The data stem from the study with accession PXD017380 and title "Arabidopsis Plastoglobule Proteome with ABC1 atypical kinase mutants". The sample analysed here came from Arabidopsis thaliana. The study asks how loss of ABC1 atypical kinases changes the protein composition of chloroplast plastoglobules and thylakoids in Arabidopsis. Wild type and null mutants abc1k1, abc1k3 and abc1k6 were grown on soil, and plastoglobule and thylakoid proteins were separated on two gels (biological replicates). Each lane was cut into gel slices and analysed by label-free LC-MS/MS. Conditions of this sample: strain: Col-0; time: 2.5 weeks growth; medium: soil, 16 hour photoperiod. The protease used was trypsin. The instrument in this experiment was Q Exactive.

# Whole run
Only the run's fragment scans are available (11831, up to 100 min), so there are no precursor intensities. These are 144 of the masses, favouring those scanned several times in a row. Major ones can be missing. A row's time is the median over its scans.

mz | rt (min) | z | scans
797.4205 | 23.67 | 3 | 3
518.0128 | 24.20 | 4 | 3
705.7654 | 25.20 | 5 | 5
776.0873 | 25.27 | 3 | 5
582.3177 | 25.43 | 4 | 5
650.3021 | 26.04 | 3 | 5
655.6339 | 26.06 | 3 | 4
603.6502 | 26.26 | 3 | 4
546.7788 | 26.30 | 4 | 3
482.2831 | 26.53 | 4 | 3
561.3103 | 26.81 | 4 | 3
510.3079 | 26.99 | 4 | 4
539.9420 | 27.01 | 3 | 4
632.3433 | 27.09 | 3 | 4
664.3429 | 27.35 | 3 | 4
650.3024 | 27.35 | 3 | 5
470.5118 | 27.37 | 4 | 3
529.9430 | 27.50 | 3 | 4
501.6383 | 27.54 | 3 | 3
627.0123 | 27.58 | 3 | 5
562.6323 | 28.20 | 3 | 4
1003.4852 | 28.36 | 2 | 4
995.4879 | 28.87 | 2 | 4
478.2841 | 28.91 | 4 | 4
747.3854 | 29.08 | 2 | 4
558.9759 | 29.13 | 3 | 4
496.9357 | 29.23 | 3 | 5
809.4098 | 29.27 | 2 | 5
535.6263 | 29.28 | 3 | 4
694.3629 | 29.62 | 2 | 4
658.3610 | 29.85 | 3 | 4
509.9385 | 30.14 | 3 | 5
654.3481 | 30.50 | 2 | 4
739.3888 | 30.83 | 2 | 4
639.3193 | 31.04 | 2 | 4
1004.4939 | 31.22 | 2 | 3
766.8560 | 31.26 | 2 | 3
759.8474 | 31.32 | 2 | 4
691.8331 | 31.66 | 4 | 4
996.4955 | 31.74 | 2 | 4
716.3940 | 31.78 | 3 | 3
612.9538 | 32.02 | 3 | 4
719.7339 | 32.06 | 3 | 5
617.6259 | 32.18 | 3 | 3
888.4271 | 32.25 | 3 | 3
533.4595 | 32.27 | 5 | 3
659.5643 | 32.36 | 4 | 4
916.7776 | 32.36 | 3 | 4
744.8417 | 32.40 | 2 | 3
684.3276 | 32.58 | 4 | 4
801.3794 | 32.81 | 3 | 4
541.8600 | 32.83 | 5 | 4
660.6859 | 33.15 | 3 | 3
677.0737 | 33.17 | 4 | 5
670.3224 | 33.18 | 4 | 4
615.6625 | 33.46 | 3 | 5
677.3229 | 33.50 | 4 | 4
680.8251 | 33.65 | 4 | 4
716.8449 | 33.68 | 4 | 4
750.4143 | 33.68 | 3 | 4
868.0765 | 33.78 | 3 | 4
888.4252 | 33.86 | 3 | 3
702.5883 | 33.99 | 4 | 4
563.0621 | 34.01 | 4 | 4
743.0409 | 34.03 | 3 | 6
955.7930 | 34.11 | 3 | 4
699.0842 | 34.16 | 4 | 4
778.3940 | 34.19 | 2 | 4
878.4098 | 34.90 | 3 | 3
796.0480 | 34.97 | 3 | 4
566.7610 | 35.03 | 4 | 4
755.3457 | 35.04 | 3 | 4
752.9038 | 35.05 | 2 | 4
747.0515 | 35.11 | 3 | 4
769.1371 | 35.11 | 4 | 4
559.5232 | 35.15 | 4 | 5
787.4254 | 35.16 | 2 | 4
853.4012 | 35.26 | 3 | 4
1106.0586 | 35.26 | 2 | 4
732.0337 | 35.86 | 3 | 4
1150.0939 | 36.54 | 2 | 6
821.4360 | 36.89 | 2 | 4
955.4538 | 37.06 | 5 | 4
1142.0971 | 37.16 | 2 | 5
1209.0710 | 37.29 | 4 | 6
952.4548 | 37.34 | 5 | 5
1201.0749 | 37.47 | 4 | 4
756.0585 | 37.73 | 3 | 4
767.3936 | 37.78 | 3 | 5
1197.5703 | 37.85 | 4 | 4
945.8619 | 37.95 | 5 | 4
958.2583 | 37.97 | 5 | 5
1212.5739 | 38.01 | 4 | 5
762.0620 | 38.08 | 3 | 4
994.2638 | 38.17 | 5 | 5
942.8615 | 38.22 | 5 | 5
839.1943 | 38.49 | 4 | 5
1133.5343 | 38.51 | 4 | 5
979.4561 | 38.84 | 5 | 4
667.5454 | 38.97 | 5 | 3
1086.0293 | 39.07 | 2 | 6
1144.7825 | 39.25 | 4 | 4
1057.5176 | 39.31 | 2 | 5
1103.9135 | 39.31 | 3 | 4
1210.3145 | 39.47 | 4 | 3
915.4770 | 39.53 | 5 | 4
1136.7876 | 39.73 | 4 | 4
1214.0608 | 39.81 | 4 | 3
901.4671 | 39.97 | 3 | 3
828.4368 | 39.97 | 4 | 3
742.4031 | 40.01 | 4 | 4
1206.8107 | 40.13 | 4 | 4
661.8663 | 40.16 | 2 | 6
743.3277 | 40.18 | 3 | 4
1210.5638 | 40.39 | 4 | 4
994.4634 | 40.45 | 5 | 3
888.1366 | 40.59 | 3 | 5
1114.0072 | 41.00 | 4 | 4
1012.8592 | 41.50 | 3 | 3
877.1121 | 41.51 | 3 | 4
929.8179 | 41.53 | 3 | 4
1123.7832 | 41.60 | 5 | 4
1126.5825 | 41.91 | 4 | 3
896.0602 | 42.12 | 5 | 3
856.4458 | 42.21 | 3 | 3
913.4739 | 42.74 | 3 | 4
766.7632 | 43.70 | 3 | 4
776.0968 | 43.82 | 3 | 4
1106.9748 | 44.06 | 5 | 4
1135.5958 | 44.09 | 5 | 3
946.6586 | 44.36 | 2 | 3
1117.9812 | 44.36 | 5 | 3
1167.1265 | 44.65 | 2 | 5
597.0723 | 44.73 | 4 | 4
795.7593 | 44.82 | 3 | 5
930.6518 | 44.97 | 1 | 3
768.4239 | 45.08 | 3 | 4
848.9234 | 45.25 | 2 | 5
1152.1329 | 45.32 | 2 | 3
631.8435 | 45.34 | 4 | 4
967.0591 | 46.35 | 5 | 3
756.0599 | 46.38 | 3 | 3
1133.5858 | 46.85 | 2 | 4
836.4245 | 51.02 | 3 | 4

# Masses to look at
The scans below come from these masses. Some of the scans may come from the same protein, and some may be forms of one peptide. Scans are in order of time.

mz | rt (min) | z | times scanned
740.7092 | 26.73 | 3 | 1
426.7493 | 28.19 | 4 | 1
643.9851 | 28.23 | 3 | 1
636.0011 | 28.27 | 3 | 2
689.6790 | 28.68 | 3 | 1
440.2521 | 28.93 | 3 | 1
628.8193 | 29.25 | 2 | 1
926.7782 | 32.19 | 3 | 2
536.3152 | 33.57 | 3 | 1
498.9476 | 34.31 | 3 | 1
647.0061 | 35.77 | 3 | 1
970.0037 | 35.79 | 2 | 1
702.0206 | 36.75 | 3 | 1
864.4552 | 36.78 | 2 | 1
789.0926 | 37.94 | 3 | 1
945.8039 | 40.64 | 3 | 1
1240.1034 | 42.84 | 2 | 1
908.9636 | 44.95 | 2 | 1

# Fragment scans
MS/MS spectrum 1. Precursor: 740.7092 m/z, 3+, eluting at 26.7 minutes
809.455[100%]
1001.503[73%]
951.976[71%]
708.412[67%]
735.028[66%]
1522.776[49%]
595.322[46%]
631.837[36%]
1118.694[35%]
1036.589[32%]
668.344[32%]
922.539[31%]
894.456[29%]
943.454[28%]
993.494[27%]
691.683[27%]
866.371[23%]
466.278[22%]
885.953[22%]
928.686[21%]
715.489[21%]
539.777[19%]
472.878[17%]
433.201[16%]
Top candidate: FAVDEHNKNENLTLEYKR
Estimated probability: 99%
Source protein: Cysteine proteinase inhibitor 1 (CYS1, Q945Q1)
Identified fragments: 466.278 [y3]; 595.322 [y4]; 708.412 [y5]; 809.455 [y6]; 922.539 [y7]; 1036.589 [y8]; 894.456 [y14^2]; 951.976 [y15^2]; 1001.503 [y16^2]; 691.683 [y17^3]; 433.201 [b4]; 885.953 [y14-NH3^2]; 943.454 [y15-NH3^2]; 735.028 [precursor-NH3^3]

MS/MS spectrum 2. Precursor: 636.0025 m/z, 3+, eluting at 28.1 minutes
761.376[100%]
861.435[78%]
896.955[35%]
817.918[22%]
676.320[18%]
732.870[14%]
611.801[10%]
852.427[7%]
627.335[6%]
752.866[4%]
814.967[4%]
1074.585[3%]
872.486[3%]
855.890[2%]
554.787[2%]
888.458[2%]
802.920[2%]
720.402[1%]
Top candidate: LASIGLENTEANRQAYR
Estimated probability: 99%
Source protein: Fructose-bisphosphate aldolase 1, chloroplastic (FBA1, Q9SJU4)
Identified fragments: 611.801 [y10^2]; 676.320 [y11^2]; 732.870 [y12^2]; 761.376 [y13^2]; 817.918 [y14^2]; 861.435 [y15^2]; 896.955 [y16^2]; 752.866 [y13-NH3^2]; 852.427 [y15-H2O^2]

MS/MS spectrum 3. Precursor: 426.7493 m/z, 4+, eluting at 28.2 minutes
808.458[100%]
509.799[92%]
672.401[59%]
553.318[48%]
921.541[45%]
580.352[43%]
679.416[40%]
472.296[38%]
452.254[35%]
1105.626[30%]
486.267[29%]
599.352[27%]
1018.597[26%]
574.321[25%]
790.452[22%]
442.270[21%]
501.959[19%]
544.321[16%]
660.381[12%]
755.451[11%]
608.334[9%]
Top candidate: SIGKNVSPIEVKFTGK
Estimated probability: 99%
Source protein: Photosystem I reaction center subunit II-1, chloroplastic (psaD1, Q9S7H1) (or a close relative)
Identified fragments: 452.254 [y4]; 580.352 [y5]; 679.416 [y6]; 808.458 [y7]; 921.541 [y8]; 1018.597 [y9]; 509.799 [y9^2]; 1105.626 [y10]; 553.318 [y10^2]; 501.959 [y14^3]; 599.352 [b6]; 790.452 [y7-H2O]

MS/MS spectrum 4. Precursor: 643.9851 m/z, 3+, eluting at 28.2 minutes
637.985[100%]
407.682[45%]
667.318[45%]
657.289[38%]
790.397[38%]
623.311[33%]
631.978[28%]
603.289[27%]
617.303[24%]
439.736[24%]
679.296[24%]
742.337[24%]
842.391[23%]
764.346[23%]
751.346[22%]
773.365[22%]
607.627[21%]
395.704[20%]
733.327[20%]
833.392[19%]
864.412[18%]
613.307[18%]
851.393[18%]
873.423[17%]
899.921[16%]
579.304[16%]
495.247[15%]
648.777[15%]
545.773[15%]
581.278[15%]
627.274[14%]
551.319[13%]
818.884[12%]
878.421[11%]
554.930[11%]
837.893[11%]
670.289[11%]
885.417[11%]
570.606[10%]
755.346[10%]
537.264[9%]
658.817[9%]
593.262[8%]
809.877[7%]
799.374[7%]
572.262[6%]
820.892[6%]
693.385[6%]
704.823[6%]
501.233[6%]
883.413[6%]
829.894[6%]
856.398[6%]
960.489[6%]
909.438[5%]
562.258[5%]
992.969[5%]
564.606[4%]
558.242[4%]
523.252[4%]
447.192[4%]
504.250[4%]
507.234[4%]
Top candidate: LASIGLENTEANRQAYR, carrying an aluminium ion in place of three protons (+23.958 Da) at an undetermined site
Estimated probability: 40%
Next best: none of these - 60%
Source protein: Fructose-bisphosphate aldolase 1, chloroplastic (FBA1, Q9SJU4), if the peptide is right
Identified fragments: 693.385 [y5]; 439.736 [y7^2]; 504.250 [y8^2]; 773.365 [y13^2]; 829.894 [y14^2]; 873.423 [y15^2]; 878.421 [b16^2]; 790.397 [y6-NH3]; 395.704 [y6-NH3^2]; 495.247 [y8-H2O^2]; 545.773 [y9-H2O^2]; 603.289 [y10-NH3^2]; 679.296 [y11-H2O^2]; 764.346 [y13-H2O^2]; 820.892 [y14-H2O^2]; 864.412 [y15-H2O^2]; 899.921 [y16-H2O^2]; 637.985 [precursor-H2O^3]

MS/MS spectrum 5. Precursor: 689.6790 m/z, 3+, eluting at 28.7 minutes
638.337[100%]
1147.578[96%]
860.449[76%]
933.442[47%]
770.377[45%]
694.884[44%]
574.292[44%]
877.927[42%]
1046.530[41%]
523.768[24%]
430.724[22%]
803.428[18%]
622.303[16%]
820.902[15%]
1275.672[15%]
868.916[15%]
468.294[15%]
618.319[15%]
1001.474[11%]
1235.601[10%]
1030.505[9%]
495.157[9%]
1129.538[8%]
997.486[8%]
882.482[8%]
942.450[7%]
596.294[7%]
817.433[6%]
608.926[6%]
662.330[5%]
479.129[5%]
Top candidate: ALQNTC[Trioxidation]LKTWGGKEENVK
Estimated probability: 90%
Source protein: Fructose-bisphosphate aldolase 1, chloroplastic (FBA1, Q9SJU4)
Identified fragments: 803.428 [y7]; 860.449 [y8]; 430.724 [y8^2]; 1046.530 [y9]; 523.768 [y9^2]; 1147.578 [y10]; 574.292 [y10^2]; 1275.672 [y11]; 638.337 [y11^2]; 694.884 [y12^2]; 770.377 [y13^2]; 820.902 [y14^2]; 877.927 [y15^2]; 868.916 [y15-H2O^2]; 933.442 [y16-NH3^2]

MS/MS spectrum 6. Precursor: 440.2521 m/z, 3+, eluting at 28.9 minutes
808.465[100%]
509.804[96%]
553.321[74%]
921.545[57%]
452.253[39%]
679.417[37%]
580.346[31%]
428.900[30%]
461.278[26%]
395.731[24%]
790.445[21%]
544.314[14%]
Against scan 3, the neutral mass is about 385.23 Da lighter. The peaks in common include that scan's y4, y5, y6, y7, y8, y9^2 and y10^2.
Top candidate: NVSPIEVKFTGK
Estimated probability: 99%
Source protein: Photosystem I reaction center subunit II-1, chloroplastic (psaD1, Q9S7H1) (or a close relative)
Identified fragments: 452.253 [y4]; 580.346 [y5]; 679.417 [y6]; 808.465 [y7]; 921.545 [y8]; 461.278 [y8^2]; 509.804 [y9^2]; 553.321 [y10^2]; 790.445 [y7-H2O]; 395.731 [y7-H2O^2]; 544.314 [y10-H2O^2]

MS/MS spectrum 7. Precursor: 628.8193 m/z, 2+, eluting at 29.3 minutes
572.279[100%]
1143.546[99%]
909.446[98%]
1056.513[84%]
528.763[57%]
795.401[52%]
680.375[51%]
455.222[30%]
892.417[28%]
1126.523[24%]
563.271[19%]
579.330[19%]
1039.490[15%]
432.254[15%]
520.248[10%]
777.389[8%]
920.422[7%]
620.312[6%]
Top candidate: ISFNDTFKER
Estimated probability: 99%
Source protein: CBBY-like protein (CBBY, Q94K71)
Identified fragments: 432.254 [y3]; 579.330 [y4]; 680.375 [y5]; 795.401 [y6]; 909.446 [y7]; 455.222 [y7^2]; 1056.513 [y8]; 528.763 [y8^2]; 1143.546 [y9]; 572.279 [y9^2]; 777.389 [y6-H2O]; 892.417 [y7-NH3]; 1039.490 [y8-NH3]; 520.248 [y8-NH3^2]; 1126.523 [y9-NH3]; 563.271 [y9-H2O^2]; 620.312 [precursor-NH3^2]

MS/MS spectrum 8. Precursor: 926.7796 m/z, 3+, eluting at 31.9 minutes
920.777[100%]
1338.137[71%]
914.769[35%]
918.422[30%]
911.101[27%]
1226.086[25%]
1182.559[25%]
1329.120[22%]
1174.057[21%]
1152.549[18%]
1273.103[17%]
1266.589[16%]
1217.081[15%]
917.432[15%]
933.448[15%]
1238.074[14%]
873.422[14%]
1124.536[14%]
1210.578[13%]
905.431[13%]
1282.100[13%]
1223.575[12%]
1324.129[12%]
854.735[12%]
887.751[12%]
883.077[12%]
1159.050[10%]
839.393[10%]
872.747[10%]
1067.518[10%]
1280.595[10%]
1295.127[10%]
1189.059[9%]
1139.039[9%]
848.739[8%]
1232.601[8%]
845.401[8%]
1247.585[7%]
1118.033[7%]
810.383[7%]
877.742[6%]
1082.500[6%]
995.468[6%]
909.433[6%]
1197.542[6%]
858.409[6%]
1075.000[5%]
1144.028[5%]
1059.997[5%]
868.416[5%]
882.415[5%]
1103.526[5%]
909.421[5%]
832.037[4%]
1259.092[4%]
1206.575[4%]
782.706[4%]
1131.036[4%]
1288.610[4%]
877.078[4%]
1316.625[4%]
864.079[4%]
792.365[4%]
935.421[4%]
Top candidate: none found

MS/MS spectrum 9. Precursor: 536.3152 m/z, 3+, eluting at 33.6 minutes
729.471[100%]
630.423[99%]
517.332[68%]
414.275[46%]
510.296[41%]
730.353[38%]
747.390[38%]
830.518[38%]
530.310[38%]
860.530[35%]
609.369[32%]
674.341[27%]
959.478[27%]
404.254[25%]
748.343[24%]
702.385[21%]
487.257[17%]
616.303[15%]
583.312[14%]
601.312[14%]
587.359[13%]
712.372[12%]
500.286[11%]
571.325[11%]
Top candidate: QKTELFMVLIEKK
Estimated probability: 90%
Source protein: CBBY-like protein (CBBY, Q94K71)
Identified fragments: 404.254 [y3]; 517.332 [y4]; 630.423 [y5]; 860.530 [y7]; 487.257 [b4]; 747.390 [b6]; 583.312 [b5-NH3]; 530.310 [precursor-H2O^3]

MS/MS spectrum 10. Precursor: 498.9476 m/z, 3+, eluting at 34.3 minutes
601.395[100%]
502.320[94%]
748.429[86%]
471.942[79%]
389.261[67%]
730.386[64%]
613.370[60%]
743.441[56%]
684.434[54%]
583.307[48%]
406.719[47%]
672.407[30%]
Top candidate: QKTELFM[Oxidation]VLIEK
Estimated probability: 90%
Source protein: CBBY-like protein (CBBY, Q94K71)
Identified fragments: 502.320 [y4]; 601.395 [y5]; 748.429 [y6]; 684.434 [y6-CH4SO]; 583.307 [b5-NH3]; 730.386 [b6-NH3]

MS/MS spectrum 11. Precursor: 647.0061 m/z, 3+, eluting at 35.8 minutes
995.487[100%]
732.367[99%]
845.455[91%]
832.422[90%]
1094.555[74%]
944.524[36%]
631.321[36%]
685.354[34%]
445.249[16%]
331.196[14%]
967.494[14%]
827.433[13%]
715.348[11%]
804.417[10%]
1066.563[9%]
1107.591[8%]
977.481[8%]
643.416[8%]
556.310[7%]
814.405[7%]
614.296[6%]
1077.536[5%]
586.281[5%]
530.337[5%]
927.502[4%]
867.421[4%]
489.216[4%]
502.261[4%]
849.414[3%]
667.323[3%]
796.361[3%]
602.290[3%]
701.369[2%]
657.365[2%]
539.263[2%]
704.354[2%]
Top candidate: KAQVEEFYVITWNSPK
Estimated probability: 99%
Source protein: Photosystem I reaction center subunit II-1, chloroplastic (psaD1, Q9S7H1) (or a close relative)
Identified fragments: 331.196 [y3]; 631.321 [y5]; 732.367 [y6]; 845.455 [y7]; 944.524 [y8]; 1107.591 [y9]; 556.310 [b5]; 685.354 [b6]; 832.422 [b7]; 995.487 [b8]; 1094.555 [b9]; 614.296 [y5-NH3]; 715.348 [y6-NH3]; 927.502 [y8-NH3]; 814.405 [b7-H2O]; 977.481 [b8-H2O]; 1077.536 [b9-NH3]; 539.263 [b9-NH3^2]; 967.494 [a8]; 1066.563 [a9]

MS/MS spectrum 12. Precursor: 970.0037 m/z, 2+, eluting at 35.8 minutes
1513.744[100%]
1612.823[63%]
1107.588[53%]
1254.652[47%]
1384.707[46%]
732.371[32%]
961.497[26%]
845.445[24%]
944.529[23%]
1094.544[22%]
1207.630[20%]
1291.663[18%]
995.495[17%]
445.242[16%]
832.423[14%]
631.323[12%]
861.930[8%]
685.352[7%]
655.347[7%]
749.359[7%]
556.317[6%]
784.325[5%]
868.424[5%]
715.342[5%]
Same neutral mass as scan 11, in a different charge state and at about the same time. Shared peaks include that scan's b7, b8, b9, y5, y6, y7, y8 and y9.
Top candidate: KAQVEEFYVITWNSPK
Estimated probability: 99%
Source protein: Photosystem I reaction center subunit II-1, chloroplastic (psaD1, Q9S7H1) (or a close relative)
Identified fragments: 445.242 [y4]; 631.323 [y5]; 732.371 [y6]; 845.445 [y7]; 944.529 [y8]; 1107.588 [y9]; 1254.652 [y10]; 556.317 [b5]; 685.352 [b6]; 832.423 [b7]; 995.495 [b8]; 1094.544 [b9]; 1207.630 [b10]; 715.342 [y6-NH3]; 861.930 [y14-NH3^2]; 1291.663 [b11-NH3]; 961.497 [precursor-NH3^2]

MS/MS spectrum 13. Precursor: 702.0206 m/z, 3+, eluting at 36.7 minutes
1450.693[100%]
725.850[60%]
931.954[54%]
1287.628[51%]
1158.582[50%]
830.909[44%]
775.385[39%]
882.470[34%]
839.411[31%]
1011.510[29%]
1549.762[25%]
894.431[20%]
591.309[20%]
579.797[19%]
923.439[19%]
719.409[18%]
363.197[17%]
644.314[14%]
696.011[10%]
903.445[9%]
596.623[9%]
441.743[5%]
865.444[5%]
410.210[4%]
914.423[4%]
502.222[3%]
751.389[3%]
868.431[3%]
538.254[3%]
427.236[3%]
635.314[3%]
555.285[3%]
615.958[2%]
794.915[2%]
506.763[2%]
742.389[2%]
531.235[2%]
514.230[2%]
Top candidate: AGLGQQVYEFEYKIDSTR
Estimated probability: 99%
Source protein: PsbP domain-containing protein 2, chloroplastic (PPD2, Q8VY52)
Identified fragments: 363.197 [y3]; 591.309 [y5]; 719.409 [y6]; 882.470 [y7]; 441.743 [y7^2]; 1011.510 [y8]; 1158.582 [y9]; 579.797 [y9^2]; 1287.628 [y10]; 644.314 [y10^2]; 1450.693 [y11]; 725.850 [y11^2]; 1549.762 [y12]; 775.385 [y12^2]; 839.411 [y13^2]; 903.445 [y14^2]; 931.954 [y15^2]; 427.236 [b5]; 555.285 [b6]; 865.444 [y7-NH3]; 635.314 [y10-H2O^2]; 830.909 [y13-NH3^2]; 894.431 [y14-H2O^2]; 923.439 [y15-NH3^2]; 410.210 [b5-NH3]; 696.011 [precursor-H2O^3]

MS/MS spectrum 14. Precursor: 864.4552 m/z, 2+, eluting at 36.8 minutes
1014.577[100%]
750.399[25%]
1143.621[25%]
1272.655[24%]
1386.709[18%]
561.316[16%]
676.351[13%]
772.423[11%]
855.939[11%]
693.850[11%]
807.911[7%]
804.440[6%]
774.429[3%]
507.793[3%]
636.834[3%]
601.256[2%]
Top candidate: LDLNEEPLKDWVTR
Estimated probability: 99%
Source protein: UPF0426 protein At1g28150, chloroplastic (At1g28150, Q9FZ89)
Identified fragments: 561.316 [y4]; 676.351 [y5]; 804.440 [y6]; 1014.577 [y8]; 507.793 [y8^2]; 1143.621 [y9]; 1272.655 [y10]; 636.834 [y10^2]; 1386.709 [y11]; 693.850 [y11^2]; 750.399 [y12^2]; 807.911 [y13^2]; 855.939 [precursor-NH3^2]

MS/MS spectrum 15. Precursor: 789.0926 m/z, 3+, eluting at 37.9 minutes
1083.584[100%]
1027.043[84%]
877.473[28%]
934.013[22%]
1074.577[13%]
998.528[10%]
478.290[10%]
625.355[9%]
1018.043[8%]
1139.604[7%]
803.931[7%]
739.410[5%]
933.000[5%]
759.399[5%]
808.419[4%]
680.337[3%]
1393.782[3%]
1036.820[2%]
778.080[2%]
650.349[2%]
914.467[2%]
Top candidate: AQLGEIFELDRATLKSDGVFR
Estimated probability: 99%
Source protein: Photosystem II CP47 reaction center protein (psbB, P56777)
Identified fragments: 680.337 [y6]; 625.355 [y11^2]; 739.410 [y13^2]; 803.931 [y14^2]; 877.473 [y15^2]; 934.013 [y16^2]; 998.528 [y17^2]; 1027.043 [y18^2]; 1083.584 [y19^2]; 759.399 [b7]; 1018.043 [y18-H2O^2]; 1074.577 [y19-H2O^2]

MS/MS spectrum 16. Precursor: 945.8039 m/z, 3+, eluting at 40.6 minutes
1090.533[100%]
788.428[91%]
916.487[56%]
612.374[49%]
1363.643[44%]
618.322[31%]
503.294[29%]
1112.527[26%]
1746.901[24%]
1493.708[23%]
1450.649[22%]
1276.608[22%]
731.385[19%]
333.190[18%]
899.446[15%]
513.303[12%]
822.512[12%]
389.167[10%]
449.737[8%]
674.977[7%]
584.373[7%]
Top candidate: VDKGLVPLVGSYDESWC[Propionamide]QGLDGLASR
Estimated probability: 40%
Next best: none of these - 60%
Source protein: Fructose-bisphosphate aldolase 1, chloroplastic (FBA1, Q9SJU4), if the peptide is right
Identified fragments: 333.190 [y3]; 503.294 [y5]; 618.322 [y6]; 788.428 [y8]; 916.487 [y9]; 1090.533 [y10]; 1276.608 [y11]; 1363.643 [y12]; 1112.527 [y20^2]; 513.303 [b5]; 612.374 [b6]; 822.512 [b8]; 449.737 [y9-H2O^2]

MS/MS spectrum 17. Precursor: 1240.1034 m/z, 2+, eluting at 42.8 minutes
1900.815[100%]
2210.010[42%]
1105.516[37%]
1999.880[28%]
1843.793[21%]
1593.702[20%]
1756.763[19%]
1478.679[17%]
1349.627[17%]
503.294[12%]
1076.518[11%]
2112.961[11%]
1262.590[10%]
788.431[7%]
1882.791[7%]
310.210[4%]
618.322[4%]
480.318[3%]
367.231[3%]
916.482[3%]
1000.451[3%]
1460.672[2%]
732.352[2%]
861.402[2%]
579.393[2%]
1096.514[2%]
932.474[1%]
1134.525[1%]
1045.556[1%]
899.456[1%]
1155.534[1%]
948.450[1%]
Top candidate: GLVPLVGSYDESWC[Carbamidomethyl]QGLDGLASR
Estimated probability: 99%
Source protein: Fructose-bisphosphate aldolase 1, chloroplastic (FBA1, Q9SJU4)
Identified fragments: 503.294 [y5]; 618.322 [y6]; 788.431 [y8]; 916.482 [y9]; 1076.518 [y10]; 1262.590 [y11]; 1349.627 [y12]; 1478.679 [y13]; 1593.702 [y14]; 1756.763 [y15]; 1843.793 [y16]; 1900.815 [y17]; 1999.880 [y18]; 1000.451 [y18^2]; 2112.961 [y19]; 2210.010 [y20]; 1105.516 [y20^2]; 367.231 [b4]; 480.318 [b5]; 579.393 [b6]; 899.456 [y9-NH3]; 1460.672 [y13-H2O]; 1882.791 [y17-H2O]; 1096.514 [y20-H2O^2]; 310.210 [int(LVP)]

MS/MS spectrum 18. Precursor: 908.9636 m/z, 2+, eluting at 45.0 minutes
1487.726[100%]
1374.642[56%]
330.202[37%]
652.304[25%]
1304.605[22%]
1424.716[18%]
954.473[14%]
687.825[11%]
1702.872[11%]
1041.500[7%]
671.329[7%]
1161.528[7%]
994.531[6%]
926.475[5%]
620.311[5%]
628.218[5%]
Top candidate: M[Oxidation]SLEQVLHSFDALPLT
Estimated probability: 90%
Source protein: PsbP domain-containing protein 2, chloroplastic (PPD2, Q8VY52)
Identified fragments: 330.202 [y3]; 954.473 [b8]; 1041.500 [b9]; 652.304 [b11^2]; 1374.642 [b12]; 687.825 [b12^2]; 1487.726 [b13]; 926.475 [a8]

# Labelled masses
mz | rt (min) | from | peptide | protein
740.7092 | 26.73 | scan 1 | FAVDEHNKNENLTLEYKR | CYS1
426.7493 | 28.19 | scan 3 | SIGKNVSPIEVKFTGK | psaD1 (or a close relative)
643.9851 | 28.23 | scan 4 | LASIGLENTEANRQAYR + an aluminium ion in place of three protons (+23.958 Da) (site open) (only a guess) | FBA1, if the peptide is right
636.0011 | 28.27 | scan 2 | LASIGLENTEANRQAYR | FBA1
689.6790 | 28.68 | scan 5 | ALQNTC[Trioxidation]LKTWGGKEENVK | FBA1
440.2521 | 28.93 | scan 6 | NVSPIEVKFTGK | psaD1 (or a close relative)
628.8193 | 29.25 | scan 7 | ISFNDTFKER | CBBY
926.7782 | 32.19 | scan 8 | unknown | -
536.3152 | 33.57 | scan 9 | QKTELFMVLIEKK | CBBY
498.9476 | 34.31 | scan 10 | QKTELFM[Oxidation]VLIEK | CBBY
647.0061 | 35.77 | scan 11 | KAQVEEFYVITWNSPK | psaD1 (or a close relative)
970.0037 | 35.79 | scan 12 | KAQVEEFYVITWNSPK | psaD1 (or a close relative)
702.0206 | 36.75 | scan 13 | AGLGQQVYEFEYKIDSTR | PPD2
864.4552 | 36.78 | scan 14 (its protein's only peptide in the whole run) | LDLNEEPLKDWVTR | At1g28150 (rests on one peptide)
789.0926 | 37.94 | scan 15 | AQLGEIFELDRATLKSDGVFR | psbB
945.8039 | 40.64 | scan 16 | VDKGLVPLVGSYDESWC[Propionamide]QGLDGLASR (only a guess) | FBA1, if the peptide is right
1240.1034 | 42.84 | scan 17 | GLVPLVGSYDESWC[Carbamidomethyl]QGLDGLASR | FBA1
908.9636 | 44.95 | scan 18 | M[Oxidation]SLEQVLHSFDALPLT | PPD2

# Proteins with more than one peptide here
- Scans 2, 5 and 17: 3 peptides of Fructose-bisphosphate aldolase 1, chloroplastic (FBA1, Q9SJU4). These scans cover residues 84-100, 151-173 and 341-358 of its 399 residues. Scans 4 and 16 may belong here too.
- Scans 3, 6, 11 and 12: 3 peptides of Photosystem I reaction center subunit II-1, chloroplastic (psaD1, Q9S7H1). These scans cover residues 91-106 and 188-203 of its 208 residues. Each could also come from a close relative.
- Scans 7, 9 and 10: 3 peptides of CBBY-like protein (CBBY, Q94K71). These scans cover residues 97-106 and 160-172 of its 319 residues.
- Scans 13 and 18: 2 peptides of PsbP domain-containing protein 2, chloroplastic (PPD2, Q8VY52). These scans cover residues 162-179 and 217-232 of its 232 residues.